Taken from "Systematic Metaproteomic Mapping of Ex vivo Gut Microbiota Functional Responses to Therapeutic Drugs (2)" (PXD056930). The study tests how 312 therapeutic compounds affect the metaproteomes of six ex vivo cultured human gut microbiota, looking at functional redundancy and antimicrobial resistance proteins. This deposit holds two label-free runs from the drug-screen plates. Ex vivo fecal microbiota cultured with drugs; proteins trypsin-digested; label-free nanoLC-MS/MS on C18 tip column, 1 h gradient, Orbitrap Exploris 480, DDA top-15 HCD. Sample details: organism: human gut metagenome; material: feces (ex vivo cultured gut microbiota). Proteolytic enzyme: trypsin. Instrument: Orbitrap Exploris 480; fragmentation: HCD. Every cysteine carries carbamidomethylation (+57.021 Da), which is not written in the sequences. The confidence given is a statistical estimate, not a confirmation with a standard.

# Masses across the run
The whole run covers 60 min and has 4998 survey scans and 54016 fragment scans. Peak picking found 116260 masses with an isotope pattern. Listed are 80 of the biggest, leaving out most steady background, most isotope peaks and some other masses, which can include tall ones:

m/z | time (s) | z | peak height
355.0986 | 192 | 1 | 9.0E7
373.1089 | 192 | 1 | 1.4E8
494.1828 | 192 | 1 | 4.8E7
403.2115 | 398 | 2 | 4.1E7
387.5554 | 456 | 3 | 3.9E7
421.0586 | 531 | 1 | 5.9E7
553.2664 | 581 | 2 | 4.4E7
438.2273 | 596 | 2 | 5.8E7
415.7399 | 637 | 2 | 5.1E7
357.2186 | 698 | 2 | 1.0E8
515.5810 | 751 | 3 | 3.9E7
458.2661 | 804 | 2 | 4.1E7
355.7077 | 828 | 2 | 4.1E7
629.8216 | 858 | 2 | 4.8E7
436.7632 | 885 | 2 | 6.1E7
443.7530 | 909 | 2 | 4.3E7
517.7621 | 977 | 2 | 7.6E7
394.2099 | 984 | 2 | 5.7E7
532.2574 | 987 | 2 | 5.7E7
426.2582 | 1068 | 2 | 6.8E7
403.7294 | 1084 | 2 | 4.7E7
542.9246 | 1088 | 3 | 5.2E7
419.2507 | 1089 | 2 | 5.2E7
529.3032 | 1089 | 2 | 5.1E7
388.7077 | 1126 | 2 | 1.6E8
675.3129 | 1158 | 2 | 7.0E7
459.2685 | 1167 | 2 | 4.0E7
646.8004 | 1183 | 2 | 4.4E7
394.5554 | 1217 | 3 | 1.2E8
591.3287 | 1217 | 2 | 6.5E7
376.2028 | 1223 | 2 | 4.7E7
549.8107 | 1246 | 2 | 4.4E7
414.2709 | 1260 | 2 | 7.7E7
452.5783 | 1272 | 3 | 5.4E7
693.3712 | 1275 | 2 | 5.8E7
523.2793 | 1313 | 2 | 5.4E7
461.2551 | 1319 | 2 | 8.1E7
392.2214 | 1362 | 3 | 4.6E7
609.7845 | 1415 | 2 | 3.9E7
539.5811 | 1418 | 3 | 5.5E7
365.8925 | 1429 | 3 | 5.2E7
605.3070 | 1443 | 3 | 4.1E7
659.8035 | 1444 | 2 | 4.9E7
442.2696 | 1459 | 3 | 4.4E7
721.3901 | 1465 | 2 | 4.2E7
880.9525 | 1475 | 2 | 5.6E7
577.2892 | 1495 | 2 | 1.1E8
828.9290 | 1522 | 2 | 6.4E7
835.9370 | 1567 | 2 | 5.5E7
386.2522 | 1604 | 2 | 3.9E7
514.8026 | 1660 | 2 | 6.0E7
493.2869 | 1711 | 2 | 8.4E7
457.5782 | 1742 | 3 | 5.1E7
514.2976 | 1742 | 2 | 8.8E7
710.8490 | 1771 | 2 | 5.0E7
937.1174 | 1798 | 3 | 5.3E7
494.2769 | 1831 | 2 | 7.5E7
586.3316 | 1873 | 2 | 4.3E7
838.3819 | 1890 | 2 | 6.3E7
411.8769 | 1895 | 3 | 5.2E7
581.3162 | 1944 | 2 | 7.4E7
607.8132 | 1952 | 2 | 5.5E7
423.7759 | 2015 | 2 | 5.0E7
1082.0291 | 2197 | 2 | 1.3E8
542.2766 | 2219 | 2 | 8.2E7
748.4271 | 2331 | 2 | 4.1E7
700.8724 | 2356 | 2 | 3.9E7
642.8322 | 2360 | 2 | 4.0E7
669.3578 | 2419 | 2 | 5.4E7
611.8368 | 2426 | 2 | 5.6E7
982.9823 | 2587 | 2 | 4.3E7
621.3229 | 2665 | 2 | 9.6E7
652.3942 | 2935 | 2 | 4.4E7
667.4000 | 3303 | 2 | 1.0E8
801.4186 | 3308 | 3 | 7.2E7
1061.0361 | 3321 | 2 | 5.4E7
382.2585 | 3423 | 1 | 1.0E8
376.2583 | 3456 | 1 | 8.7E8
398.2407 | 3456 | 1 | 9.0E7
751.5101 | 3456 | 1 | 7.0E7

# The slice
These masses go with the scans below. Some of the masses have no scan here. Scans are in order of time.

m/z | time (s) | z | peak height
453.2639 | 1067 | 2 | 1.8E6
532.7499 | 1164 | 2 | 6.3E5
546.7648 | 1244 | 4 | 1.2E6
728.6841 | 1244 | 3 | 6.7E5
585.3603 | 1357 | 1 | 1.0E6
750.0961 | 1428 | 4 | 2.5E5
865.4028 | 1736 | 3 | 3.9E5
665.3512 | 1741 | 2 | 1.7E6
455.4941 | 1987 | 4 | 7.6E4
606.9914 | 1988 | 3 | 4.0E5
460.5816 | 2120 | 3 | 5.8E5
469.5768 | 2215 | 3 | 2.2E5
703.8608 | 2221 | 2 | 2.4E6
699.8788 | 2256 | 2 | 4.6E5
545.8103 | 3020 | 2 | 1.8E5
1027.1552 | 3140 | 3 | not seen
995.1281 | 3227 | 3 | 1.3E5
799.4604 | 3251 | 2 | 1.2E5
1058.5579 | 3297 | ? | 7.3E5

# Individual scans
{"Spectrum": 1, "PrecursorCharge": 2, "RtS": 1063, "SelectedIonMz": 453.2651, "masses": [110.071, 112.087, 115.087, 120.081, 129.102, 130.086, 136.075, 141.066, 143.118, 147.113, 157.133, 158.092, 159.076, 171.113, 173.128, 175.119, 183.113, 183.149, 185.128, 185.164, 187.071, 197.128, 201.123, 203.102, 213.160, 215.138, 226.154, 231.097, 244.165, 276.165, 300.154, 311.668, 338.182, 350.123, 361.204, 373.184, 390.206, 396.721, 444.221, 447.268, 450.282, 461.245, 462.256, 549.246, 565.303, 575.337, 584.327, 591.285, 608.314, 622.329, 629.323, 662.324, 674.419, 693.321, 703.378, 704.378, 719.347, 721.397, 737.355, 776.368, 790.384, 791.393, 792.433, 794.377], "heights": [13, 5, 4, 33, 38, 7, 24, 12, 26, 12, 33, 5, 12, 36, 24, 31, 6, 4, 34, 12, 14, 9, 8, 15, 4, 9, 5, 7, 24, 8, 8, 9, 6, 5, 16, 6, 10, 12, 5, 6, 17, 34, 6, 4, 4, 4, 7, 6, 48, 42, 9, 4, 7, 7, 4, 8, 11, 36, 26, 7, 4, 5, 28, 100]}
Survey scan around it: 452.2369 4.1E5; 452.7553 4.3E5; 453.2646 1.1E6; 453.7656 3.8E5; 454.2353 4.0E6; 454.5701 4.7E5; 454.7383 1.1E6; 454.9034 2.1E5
What it could be:
1. IAVGDKFR: 95%
What each peak is: imm. R-NH3 112.09 | imm. F 120.08 | a2 157.13 | y1-NH3 158.09 | y1 175.12 | b2 185.13 | y5++ 311.67 | y6++ 361.20 | y7++ 396.72 | y3 450.28 | y4 565.30 | y5 622.33 | y6-NH3 704.38 | y6 721.40 | y7 792.43

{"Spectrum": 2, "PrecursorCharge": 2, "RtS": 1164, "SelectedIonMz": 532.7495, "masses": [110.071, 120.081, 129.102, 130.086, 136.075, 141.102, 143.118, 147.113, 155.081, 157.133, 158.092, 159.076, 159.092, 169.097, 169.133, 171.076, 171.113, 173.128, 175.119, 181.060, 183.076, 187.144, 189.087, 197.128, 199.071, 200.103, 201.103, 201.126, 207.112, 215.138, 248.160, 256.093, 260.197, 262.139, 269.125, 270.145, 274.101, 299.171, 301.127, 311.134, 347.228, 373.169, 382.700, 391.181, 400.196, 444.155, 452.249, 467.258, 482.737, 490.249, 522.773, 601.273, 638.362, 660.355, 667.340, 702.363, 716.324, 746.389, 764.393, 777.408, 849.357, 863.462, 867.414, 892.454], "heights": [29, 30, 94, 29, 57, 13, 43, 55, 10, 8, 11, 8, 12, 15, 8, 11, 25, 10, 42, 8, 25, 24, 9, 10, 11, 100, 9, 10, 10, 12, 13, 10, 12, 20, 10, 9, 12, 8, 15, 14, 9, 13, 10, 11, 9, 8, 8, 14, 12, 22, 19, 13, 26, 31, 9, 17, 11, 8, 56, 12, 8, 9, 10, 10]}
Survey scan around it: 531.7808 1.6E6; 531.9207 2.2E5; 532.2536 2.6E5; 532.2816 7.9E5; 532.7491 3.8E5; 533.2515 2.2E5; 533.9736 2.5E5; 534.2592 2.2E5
What it could be:
1. ESGMGIVEDK: 99%
What each peak is: y1-H2O 129.10 | y1-NH3 130.09 | y1 147.11 | a2 189.09 | b2-H2O 199.07 | b3-H2O 256.09 | y2 262.14 | b3 274.10 | y3-H2O 373.17 | y3 391.18 | b5-H2O 444.16 | y4 490.25 | y6 660.36

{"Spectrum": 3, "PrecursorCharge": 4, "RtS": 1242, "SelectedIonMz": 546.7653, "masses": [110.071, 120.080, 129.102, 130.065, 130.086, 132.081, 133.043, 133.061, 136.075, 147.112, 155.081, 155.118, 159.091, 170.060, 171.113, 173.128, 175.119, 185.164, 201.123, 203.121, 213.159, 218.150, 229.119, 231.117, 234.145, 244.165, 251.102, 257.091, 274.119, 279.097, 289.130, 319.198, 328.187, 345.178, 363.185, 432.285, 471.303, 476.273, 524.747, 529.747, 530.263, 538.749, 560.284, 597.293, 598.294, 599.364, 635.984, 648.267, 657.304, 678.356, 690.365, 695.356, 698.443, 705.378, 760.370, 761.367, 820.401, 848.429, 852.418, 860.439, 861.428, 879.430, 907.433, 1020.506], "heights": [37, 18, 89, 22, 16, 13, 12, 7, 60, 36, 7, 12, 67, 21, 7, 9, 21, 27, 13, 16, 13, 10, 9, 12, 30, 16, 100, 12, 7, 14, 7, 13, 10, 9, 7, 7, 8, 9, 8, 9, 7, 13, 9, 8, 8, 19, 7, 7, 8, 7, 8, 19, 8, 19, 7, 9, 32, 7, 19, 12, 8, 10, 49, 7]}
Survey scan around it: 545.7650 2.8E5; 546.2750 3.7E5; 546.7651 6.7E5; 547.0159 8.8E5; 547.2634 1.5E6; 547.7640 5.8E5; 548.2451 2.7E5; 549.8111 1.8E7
What it could be:
1. DYLDCKPVHAHDGTVIESK: 99%
What each peak is: imm. H 110.07 | y1-H2O 129.10 | y1-NH3 130.09 | imm. C(cam) 133.04 | imm. Y 136.08 | y1 147.11 | y2 234.15 | a2 251.10 | b2 279.10 | y3-H2O 345.18 | y3 363.19 | y4 476.27 | y11++ 597.29 | y16+++ 598.29 | y17+++ 635.98 | int. PVHAHD 657.30 | y13++ 695.36 | y8 848.43

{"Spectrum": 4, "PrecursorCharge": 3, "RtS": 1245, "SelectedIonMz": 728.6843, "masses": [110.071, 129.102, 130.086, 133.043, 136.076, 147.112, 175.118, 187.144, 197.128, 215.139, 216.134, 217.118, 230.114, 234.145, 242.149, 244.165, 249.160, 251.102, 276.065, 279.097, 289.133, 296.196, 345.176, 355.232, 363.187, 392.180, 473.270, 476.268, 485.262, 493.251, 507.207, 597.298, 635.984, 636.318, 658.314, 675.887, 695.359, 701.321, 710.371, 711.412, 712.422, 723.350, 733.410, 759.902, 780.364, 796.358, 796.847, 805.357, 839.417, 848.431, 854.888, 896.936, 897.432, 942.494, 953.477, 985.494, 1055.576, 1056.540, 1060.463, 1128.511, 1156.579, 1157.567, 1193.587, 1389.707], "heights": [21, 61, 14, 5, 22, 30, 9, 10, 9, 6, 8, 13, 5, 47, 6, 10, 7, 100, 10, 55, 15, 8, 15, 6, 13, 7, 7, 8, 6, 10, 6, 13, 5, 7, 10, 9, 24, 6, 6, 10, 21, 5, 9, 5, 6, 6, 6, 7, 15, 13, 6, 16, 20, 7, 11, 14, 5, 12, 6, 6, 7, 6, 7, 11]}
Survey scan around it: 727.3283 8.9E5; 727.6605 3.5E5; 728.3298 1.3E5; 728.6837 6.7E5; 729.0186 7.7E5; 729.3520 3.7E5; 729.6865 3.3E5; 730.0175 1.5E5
The same neutral mass as scan 3, at another charge and at about the same time. Recurring here: that scan's y1, y2, y3, y4, y8, y11++, y13++ and y17+++.
What it could be:
1. DYLDCKPVHAHDGTVIESK: 99%
What each peak is: imm. H 110.07 | y1-H2O 129.10 | y1-NH3 130.09 | imm. C(cam) 133.04 | imm. Y 136.08 | y1 147.11 | int. PV 197.13 | y2-H2O 216.13 | y2-NH3 217.12 | y2 234.15 | a2 251.10 | int. DC 276.07 | b2 279.10 | int. CK 289.13 | y3-H2O 345.18 | y3 363.19 | b3 392.18 | y4 476.27 | y9++ 493.25 | b4 507.21 | y11++ 597.30 | y17+++ 635.98 | y17+++ M+1 636.32 | y13++ 695.36 | y7 733.41 | b14-H2O++ 796.36 | b14-NH3++ 796.85 | b14++ 805.36 | y15++ 839.42 | y8 848.43 | b15++ 854.89 | y16++ 896.94 | y16++ M+1 897.43 | y17++ 953.48 | y9 985.49 | y10 1056.54 | b9 1128.51 | y11 1193.59 | y13 1389.71

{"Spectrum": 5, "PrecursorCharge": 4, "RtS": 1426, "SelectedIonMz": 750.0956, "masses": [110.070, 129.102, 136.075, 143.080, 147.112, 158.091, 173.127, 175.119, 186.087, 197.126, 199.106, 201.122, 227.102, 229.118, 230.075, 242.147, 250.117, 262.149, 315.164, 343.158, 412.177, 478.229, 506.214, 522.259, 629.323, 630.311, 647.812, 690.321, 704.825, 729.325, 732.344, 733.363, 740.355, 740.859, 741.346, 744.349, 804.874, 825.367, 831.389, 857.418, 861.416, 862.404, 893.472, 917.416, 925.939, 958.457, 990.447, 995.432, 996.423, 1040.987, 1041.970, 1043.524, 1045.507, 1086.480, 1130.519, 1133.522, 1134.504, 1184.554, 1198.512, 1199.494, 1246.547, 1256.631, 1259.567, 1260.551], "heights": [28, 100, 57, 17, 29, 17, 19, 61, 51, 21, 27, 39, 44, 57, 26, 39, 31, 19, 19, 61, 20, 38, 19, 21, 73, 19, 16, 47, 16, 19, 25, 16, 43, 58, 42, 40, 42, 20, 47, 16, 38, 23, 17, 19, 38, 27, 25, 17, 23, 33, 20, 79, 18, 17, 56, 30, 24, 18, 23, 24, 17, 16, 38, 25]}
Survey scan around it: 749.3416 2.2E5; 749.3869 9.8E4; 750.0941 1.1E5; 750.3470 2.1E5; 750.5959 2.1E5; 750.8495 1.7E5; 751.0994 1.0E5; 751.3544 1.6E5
What it could be:
1. IDNYPEGQTEELEANNHPQKPEMGTR: 99%
What each peak is: imm. H 110.07 | imm. Y 136.08 | y1-NH3 158.09 | y1 175.12 | a2 201.12 | b2 229.12 | a3 315.16 | b3 343.16 | int. PEGQ 412.18 | a4 478.23 | b4 506.21 | y9++ 522.26 | y11++ 647.81 | y6 690.32 | y12++ 704.83 | y13++ 740.36 | y13++ M+1 740.86 | y14++ 804.87 | y22+++ 831.39 | y15++ 861.42 | y16-NH3++ 917.42 | y16++ 925.94 | y17++ 990.45 | y18++ 1040.99 | y9 1043.52 | y20++ 1133.52 | y22++ 1246.55

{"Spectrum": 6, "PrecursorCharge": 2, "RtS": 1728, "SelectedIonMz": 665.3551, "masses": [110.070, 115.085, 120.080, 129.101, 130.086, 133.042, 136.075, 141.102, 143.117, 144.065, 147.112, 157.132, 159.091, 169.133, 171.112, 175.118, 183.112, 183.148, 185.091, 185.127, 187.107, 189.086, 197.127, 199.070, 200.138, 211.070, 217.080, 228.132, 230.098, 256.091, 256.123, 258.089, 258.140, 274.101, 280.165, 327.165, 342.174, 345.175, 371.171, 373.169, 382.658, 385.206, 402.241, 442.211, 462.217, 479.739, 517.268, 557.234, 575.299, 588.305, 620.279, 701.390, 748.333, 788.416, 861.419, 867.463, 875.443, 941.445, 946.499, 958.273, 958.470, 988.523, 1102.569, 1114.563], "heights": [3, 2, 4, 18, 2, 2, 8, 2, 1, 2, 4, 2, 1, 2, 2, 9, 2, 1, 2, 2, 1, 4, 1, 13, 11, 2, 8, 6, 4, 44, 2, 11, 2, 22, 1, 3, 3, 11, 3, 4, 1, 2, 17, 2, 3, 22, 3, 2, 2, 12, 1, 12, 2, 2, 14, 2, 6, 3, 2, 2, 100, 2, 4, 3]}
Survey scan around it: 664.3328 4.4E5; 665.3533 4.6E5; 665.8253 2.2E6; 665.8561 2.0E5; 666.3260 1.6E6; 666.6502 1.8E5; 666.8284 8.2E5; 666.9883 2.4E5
What it could be:
1. NINISGGVIGEEK: 90%
What each peak is: y1-H2O 129.10 | y1-NH3 130.09 | y1 147.11 | a2 200.14 | b2 228.13 | y2-H2O 258.14 | b3 342.17 | y4 462.22 | y5 575.30 | y8 788.42 | y9 875.44 | y10 988.52 | y11 1102.57

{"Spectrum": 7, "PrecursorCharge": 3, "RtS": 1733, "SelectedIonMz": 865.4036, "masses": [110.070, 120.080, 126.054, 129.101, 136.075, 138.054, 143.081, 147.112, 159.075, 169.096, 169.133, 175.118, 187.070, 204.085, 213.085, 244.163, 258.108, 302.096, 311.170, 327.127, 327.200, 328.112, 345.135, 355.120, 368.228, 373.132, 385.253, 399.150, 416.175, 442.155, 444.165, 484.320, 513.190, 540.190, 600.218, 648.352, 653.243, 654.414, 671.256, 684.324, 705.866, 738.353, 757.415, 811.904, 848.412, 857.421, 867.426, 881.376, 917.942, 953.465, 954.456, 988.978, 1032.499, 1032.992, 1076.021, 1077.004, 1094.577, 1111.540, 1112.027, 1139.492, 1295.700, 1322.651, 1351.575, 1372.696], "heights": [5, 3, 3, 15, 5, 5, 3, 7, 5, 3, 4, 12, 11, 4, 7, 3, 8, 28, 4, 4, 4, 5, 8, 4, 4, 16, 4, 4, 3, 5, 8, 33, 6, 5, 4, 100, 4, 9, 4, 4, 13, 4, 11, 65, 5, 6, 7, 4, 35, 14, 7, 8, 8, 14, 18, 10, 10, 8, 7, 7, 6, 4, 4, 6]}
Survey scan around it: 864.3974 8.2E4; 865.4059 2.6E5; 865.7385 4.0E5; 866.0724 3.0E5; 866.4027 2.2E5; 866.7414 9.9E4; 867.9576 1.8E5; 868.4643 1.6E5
What it could be:
1. ADDAASSAAPDPDDPGRLDTGDVPIR: 99%
What each peak is: int. AA 143.08 | a2 159.08 | int. AP 169.10 | y1 175.12 | b2 187.07 | int. PD 213.09 | int. DAA 258.11 | b3 302.10 | int. DPD 328.11 | a4 345.14 | b4-H2O 355.12 | y3-NH3 368.23 | b4 373.13 | y3 385.25 | a5 416.18 | b5 444.17 | y4 484.32 | b6-H2O 513.19 | int. PDPDD 540.19 | b7-H2O 600.22 | y12++ 648.35 | b8-H2O 671.26 | y13++ 705.87 | y7 757.42 | y15++ 811.90 | y17++ 917.94 | y18++ 953.47 | y19++ 988.98 | y20++ 1032.50 | y20++ M+1 1032.99 | y21++ 1076.02 | y22++ 1111.54 | y12 1295.70

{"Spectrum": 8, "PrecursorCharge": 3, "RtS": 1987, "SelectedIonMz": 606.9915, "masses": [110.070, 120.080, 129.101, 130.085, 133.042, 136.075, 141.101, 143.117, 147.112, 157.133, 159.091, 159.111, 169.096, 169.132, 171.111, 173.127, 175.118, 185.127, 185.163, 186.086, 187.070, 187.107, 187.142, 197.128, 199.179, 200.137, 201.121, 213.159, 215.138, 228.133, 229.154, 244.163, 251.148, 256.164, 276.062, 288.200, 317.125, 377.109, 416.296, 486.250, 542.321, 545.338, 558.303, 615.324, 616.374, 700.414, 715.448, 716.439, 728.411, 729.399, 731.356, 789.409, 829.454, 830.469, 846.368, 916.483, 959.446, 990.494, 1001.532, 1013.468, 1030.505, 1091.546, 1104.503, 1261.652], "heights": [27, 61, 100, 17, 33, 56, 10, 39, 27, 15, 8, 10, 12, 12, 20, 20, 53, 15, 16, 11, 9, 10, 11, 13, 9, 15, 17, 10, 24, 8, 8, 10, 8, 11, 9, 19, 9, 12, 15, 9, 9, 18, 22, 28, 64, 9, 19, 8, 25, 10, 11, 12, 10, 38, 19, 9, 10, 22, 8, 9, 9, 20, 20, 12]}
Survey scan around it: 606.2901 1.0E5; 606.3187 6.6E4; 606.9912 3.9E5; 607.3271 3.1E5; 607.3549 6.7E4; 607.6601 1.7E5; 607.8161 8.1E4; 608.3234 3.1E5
What it could be:
1. KMNALGITCDVAELKR: 99%
What each peak is: imm. C(cam) 133.04 | y1 175.12 | y3-NH3++ 200.14 | int. MNA 317.13 | int. TCD 377.11 | y3 416.30 | y4 545.34 | b5 558.30 | b6 615.32 | y5 616.37 | a7 700.41 | y6 715.45 | b7 728.41 | b8 829.45 | y7 830.47 | y8 990.49 | y9 1091.55 | b10 1104.50 | y11 1261.65

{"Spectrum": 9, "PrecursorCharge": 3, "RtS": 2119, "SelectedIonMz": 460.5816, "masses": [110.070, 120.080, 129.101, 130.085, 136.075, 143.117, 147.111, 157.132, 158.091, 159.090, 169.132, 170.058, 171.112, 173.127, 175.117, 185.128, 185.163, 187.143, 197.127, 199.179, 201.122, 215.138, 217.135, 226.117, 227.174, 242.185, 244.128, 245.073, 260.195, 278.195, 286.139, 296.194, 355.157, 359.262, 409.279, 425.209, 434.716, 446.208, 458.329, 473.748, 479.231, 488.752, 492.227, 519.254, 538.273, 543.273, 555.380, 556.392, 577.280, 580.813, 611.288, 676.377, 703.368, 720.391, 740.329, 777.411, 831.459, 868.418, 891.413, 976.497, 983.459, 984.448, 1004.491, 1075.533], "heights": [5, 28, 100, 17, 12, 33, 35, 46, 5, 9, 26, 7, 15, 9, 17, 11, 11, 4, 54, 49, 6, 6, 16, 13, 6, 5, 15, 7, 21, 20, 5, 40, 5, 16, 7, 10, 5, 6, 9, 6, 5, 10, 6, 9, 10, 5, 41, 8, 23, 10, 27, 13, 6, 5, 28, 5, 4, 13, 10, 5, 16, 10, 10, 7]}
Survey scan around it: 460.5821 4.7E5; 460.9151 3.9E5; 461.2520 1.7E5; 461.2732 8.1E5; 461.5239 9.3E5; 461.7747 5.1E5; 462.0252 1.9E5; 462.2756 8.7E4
What it could be:
1. LIGLDKEWSYR: 99%
What each peak is: imm. Y 136.08 | y1-NH3 158.09 | imm. W 159.09 | y1 175.12 | a2 199.18 | b2 227.17 | int. GLD 286.14 | y3 425.21 | y6++ 434.72 | y7++ 492.23 | y9++ 577.28 | y4 611.29 | y5 740.33 | y6 868.42 | y7 983.46
Looks chimeric with: AIKDGAFKDEIVPVVIK, charge 4, m/z 461.27; its peaks: y1 147.11 | b2 185.13 | y2 260.20 | y3 359.26 | y4 458.33 | y5 555.38 | b7 703.37 | b8 831.46 | b10 1075.53

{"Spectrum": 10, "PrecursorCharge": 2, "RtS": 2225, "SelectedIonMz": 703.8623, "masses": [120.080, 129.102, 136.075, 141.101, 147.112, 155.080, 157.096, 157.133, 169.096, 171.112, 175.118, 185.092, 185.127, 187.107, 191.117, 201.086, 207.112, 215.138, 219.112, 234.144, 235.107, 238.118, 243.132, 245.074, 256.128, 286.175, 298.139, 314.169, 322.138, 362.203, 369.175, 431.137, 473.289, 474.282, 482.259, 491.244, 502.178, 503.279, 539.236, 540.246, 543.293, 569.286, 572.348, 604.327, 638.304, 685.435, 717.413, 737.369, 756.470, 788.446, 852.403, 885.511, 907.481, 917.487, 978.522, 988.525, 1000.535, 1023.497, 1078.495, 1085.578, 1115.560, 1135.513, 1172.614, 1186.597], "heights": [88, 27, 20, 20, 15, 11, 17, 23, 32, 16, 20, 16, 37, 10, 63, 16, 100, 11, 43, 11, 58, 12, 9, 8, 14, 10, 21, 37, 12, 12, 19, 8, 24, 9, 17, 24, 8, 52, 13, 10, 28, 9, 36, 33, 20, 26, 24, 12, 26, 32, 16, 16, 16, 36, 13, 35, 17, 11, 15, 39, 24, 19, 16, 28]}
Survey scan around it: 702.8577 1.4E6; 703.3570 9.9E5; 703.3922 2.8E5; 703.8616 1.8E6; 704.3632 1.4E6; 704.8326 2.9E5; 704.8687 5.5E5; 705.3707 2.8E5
What it could be:
1. SFSPAEAIIEQSK: 99%
What each peak is: imm. F 120.08 | y1-H2O 129.10 | y1 147.11 | a2 207.11 | y2 234.14 | b2 235.11 | int. SPA-H2O 238.12 | int. SPA 256.13 | int. PAE 298.14 | int. EAI 314.17 | b3 322.14 | y3 362.20 | int. PAEA 369.18 | int. PAEAI 482.26 | y4 491.24 | y10++ 543.29 | y5 604.33 | y6 717.41 | y7 788.45 | y8 917.49 | y9 988.53 | y10 1085.58 | y11 1172.61
Looks chimeric with: IGVGPEDVVFCGR, charge 2, m/z 702.85; its peaks: b2 171.11 | y1 175.12 | y4 539.24 | y5 638.30 | y6 737.37 | y7 852.40 | y9 1078.50 | y10 1135.51

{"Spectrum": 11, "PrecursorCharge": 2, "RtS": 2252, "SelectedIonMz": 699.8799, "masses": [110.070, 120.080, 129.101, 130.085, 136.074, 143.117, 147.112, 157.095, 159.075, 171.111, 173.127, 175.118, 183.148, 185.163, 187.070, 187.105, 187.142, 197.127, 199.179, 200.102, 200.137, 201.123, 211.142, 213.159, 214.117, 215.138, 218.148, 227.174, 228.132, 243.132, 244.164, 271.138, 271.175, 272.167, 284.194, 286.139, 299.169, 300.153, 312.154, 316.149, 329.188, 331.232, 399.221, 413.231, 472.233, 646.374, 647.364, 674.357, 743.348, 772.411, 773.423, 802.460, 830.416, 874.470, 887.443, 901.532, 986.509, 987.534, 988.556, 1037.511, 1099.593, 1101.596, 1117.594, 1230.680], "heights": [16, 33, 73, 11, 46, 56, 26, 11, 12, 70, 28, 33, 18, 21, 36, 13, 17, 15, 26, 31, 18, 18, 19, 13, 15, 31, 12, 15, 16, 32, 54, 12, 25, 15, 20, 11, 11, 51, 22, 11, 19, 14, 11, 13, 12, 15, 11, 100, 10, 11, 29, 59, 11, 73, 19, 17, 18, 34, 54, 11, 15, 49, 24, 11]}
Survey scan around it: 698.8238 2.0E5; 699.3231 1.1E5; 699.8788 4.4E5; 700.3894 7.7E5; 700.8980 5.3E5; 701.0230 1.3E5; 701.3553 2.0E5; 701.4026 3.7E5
What it could be:
1. GEIIVDGISVGDPK: 99%
What each peak is: y1-H2O 129.10 | y1-NH3 130.09 | y1 147.11 | a2 159.08 | b2 187.07 | y2 244.16 | b3 300.15 | y8 772.41 | y9 887.44 | y10 986.51 | y11 1099.59

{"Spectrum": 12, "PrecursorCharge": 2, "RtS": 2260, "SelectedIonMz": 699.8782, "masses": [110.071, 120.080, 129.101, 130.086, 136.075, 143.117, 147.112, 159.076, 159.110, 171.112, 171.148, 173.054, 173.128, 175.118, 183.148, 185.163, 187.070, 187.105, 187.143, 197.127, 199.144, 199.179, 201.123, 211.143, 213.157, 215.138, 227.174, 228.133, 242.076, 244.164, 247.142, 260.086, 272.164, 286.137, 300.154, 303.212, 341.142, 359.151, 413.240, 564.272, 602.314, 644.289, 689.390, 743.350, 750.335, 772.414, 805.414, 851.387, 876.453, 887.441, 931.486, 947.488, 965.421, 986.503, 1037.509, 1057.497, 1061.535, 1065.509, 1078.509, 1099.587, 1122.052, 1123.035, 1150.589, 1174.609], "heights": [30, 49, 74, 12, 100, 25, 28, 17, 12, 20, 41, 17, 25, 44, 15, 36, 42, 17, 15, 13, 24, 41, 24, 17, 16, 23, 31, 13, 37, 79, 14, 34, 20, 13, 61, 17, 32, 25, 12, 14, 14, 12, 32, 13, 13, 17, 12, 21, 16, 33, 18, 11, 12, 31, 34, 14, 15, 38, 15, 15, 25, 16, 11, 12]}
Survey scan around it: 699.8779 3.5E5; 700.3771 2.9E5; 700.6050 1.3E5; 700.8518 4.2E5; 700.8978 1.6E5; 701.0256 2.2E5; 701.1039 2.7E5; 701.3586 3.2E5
Same precursor as scan 11 and at about the same time. The peaks in common include that scan's b2, b3, y1, y2, y8, y9, y10 and y11.
What it could be:
1. GEIIVDGISVGDPK: 99%
What each peak is: y1-H2O 129.10 | y1-NH3 130.09 | y1 147.11 | a2 159.08 | b2 187.07 | y2 244.16 | int. DGI 286.14 | b3 300.15 | int. SVGD 359.15 | b4 413.24 | y6 602.31 | y8 772.41 | y9 887.44 | y10 986.50 | y11 1099.59

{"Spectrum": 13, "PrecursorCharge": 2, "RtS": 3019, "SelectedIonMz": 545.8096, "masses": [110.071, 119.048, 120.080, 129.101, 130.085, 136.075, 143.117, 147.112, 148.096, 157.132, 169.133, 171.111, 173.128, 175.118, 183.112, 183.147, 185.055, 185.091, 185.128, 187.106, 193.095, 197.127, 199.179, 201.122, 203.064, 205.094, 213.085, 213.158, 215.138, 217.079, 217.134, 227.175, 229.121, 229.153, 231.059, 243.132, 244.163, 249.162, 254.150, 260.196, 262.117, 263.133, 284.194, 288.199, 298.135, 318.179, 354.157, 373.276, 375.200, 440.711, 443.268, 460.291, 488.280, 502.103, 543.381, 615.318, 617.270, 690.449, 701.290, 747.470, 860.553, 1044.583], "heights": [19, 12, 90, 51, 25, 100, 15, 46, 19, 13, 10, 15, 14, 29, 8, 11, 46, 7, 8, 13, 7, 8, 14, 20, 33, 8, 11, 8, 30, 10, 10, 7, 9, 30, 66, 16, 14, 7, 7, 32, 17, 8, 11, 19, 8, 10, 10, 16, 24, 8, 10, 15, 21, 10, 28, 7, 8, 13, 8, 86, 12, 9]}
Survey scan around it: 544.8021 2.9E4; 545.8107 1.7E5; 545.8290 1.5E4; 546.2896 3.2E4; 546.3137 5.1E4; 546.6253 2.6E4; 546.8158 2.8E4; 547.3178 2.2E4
What it could be:
1. DDLGFGLLLK: 99%
What each peak is: imm. F 120.08 | y1-H2O 129.10 | y1-NH3 130.09 | y1 147.11 | a2 203.06 | b2 231.06 | y2 260.20 | int. GFG 262.12 | int. GLL 284.19 | int. LGF 318.18 | y3 373.28 | int. LGFG 375.20 | y5 543.38 | y6 690.45 | y7 747.47 | y8 860.55

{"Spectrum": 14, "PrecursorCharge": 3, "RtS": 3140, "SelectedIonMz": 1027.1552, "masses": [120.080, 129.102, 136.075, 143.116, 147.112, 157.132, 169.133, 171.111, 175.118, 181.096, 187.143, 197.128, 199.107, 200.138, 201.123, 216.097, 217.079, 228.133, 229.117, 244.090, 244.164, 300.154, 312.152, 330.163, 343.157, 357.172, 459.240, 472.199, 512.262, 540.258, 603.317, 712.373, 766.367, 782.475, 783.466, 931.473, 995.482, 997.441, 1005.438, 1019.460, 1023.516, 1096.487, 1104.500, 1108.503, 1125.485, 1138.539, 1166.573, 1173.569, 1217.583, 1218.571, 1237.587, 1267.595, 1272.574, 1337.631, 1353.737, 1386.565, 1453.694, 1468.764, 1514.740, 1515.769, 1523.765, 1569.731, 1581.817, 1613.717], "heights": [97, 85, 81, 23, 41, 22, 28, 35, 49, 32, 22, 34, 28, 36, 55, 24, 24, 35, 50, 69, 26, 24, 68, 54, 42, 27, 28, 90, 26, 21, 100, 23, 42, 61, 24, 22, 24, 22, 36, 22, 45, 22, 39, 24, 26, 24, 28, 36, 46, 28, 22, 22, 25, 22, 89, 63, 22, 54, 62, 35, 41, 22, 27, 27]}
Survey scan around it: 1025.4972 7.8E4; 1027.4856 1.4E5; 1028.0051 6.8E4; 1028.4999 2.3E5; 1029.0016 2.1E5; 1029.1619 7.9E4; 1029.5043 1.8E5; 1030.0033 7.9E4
What it could be:
1. AEVMEAAANACDFALPTVLVNDQCEALR via the M+1 peak: 55%
What each peak is: imm. F 120.08 | y1 175.12 | b3 300.15 | y8 1005.44 | y9 1104.50 | y10 1217.58 | y13 1514.74

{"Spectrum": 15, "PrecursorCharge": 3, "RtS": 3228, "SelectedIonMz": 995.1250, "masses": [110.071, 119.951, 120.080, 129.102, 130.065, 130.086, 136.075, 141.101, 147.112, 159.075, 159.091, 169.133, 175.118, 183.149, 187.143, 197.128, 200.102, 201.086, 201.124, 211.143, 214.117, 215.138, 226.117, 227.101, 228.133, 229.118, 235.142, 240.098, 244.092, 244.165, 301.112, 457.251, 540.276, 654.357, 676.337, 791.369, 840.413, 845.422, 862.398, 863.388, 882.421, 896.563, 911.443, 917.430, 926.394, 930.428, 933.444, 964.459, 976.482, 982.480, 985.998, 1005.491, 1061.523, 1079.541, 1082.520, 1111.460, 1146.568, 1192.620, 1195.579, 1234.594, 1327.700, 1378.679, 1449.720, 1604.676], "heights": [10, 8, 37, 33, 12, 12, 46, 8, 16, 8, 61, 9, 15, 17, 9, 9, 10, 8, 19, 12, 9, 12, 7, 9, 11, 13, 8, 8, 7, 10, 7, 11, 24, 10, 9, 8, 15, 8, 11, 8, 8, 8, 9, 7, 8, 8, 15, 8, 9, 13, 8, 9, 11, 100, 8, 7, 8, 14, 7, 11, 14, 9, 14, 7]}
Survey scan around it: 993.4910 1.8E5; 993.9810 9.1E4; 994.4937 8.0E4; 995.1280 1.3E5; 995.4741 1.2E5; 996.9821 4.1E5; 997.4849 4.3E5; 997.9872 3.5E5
What it could be:
1. AGGDQYSYTWFEQAWIPAGAEHLDAAK via the M+1 peak: 65%
2. AGGDQ(+0.98)YSYTWFEQAWIPAGAEHLDAAK: 10%
3. AGGDQYSYTWFEQ(+0.98)AWIPAGAEHLDAAK: 10%
What each peak is (top candidate): imm. H 110.07 | imm. F 120.08 | y1-H2O 129.10 | y1-NH3 130.09 | imm. Y 136.08 | y1 147.11 | imm. W 159.09 | int. IP-CO 183.15 | int. QA 200.10 | int. AE 201.09 | y2-NH3 201.12 | int. IP 211.14 | int. PAG 226.12 | int. LD 229.12 | int. DQ 244.09 | b4 301.11 | y11++ 540.28 | y6 654.36 | y16-NH3++ 845.42 | y9 911.44 | y10 982.48 | y11-H2O 1061.52 | y11 1079.54 | b10-H2O 1111.46 | y12 1192.62 | y13 1378.68 | y14 1449.72 | b14 1604.68

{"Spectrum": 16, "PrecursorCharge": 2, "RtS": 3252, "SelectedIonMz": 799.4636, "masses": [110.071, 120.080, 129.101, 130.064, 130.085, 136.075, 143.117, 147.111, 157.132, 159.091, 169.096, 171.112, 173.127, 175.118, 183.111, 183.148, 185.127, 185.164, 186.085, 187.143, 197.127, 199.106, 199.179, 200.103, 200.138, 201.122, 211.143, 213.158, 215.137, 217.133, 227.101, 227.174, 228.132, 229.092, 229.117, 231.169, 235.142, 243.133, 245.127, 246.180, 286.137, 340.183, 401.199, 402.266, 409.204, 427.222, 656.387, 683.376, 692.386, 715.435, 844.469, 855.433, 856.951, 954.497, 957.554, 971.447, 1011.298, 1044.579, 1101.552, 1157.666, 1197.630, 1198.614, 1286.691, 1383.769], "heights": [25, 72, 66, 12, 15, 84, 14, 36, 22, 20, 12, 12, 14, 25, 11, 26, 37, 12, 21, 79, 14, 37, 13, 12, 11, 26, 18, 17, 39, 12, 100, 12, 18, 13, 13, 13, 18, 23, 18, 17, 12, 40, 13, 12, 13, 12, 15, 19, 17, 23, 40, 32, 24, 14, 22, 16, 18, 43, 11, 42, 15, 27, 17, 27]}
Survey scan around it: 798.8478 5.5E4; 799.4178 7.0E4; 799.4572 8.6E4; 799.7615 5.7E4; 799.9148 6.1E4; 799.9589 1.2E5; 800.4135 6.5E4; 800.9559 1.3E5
What it could be:
1. TLPELSLEALEGVVK: 90%
What each peak is: y1-H2O 129.10 | y1-NH3 130.09 | y1 147.11 | a2 187.14 | b2-H2O 197.13 | b2 215.14 | y2 246.18 | int. EGV 286.14 | int. LPE 340.18 | int. SLEA 401.20 | y4 402.27 | y13-H2O++ 683.38 | y13++ 692.39 | y7 715.44 | y8 844.47 | b9 954.50 | y9 957.55 | y10 1044.58 | y11 1157.67 | y12 1286.69 | y13 1383.77

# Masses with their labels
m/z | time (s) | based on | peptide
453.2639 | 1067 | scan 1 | IAVGDKFR
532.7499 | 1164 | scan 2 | ESGMGIVEDK
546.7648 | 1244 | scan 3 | DYLDCKPVHAHDGTVIESK
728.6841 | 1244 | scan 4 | DYLDCKPVHAHDGTVIESK
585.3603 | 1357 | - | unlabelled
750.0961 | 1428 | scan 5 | IDNYPEGQTEELEANNHPQKPEMGTR
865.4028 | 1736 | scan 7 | ADDAASSAAPDPDDPGRLDTGDVPIR
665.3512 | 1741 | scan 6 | NINISGGVIGEEK
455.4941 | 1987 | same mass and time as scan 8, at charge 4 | KMNALGITCDVAELKR
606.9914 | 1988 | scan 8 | KMNALGITCDVAELKR
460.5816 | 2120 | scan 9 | LIGLDKEWSYR
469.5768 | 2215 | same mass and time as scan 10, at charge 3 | SFSPAEAIIEQSK
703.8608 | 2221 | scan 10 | SFSPAEAIIEQSK
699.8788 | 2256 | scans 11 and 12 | GEIIVDGISVGDPK
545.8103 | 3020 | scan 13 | DDLGFGLLLK
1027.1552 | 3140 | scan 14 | AEVMEAAANACDFALPTVLVNDQCEALR via the M+1 peak (uncertain)
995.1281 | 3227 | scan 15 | AGGDQYSYTWFEQAWIPAGAEHLDAAK via the M+1 peak (uncertain)
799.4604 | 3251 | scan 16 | TLPELSLEALEGVVK
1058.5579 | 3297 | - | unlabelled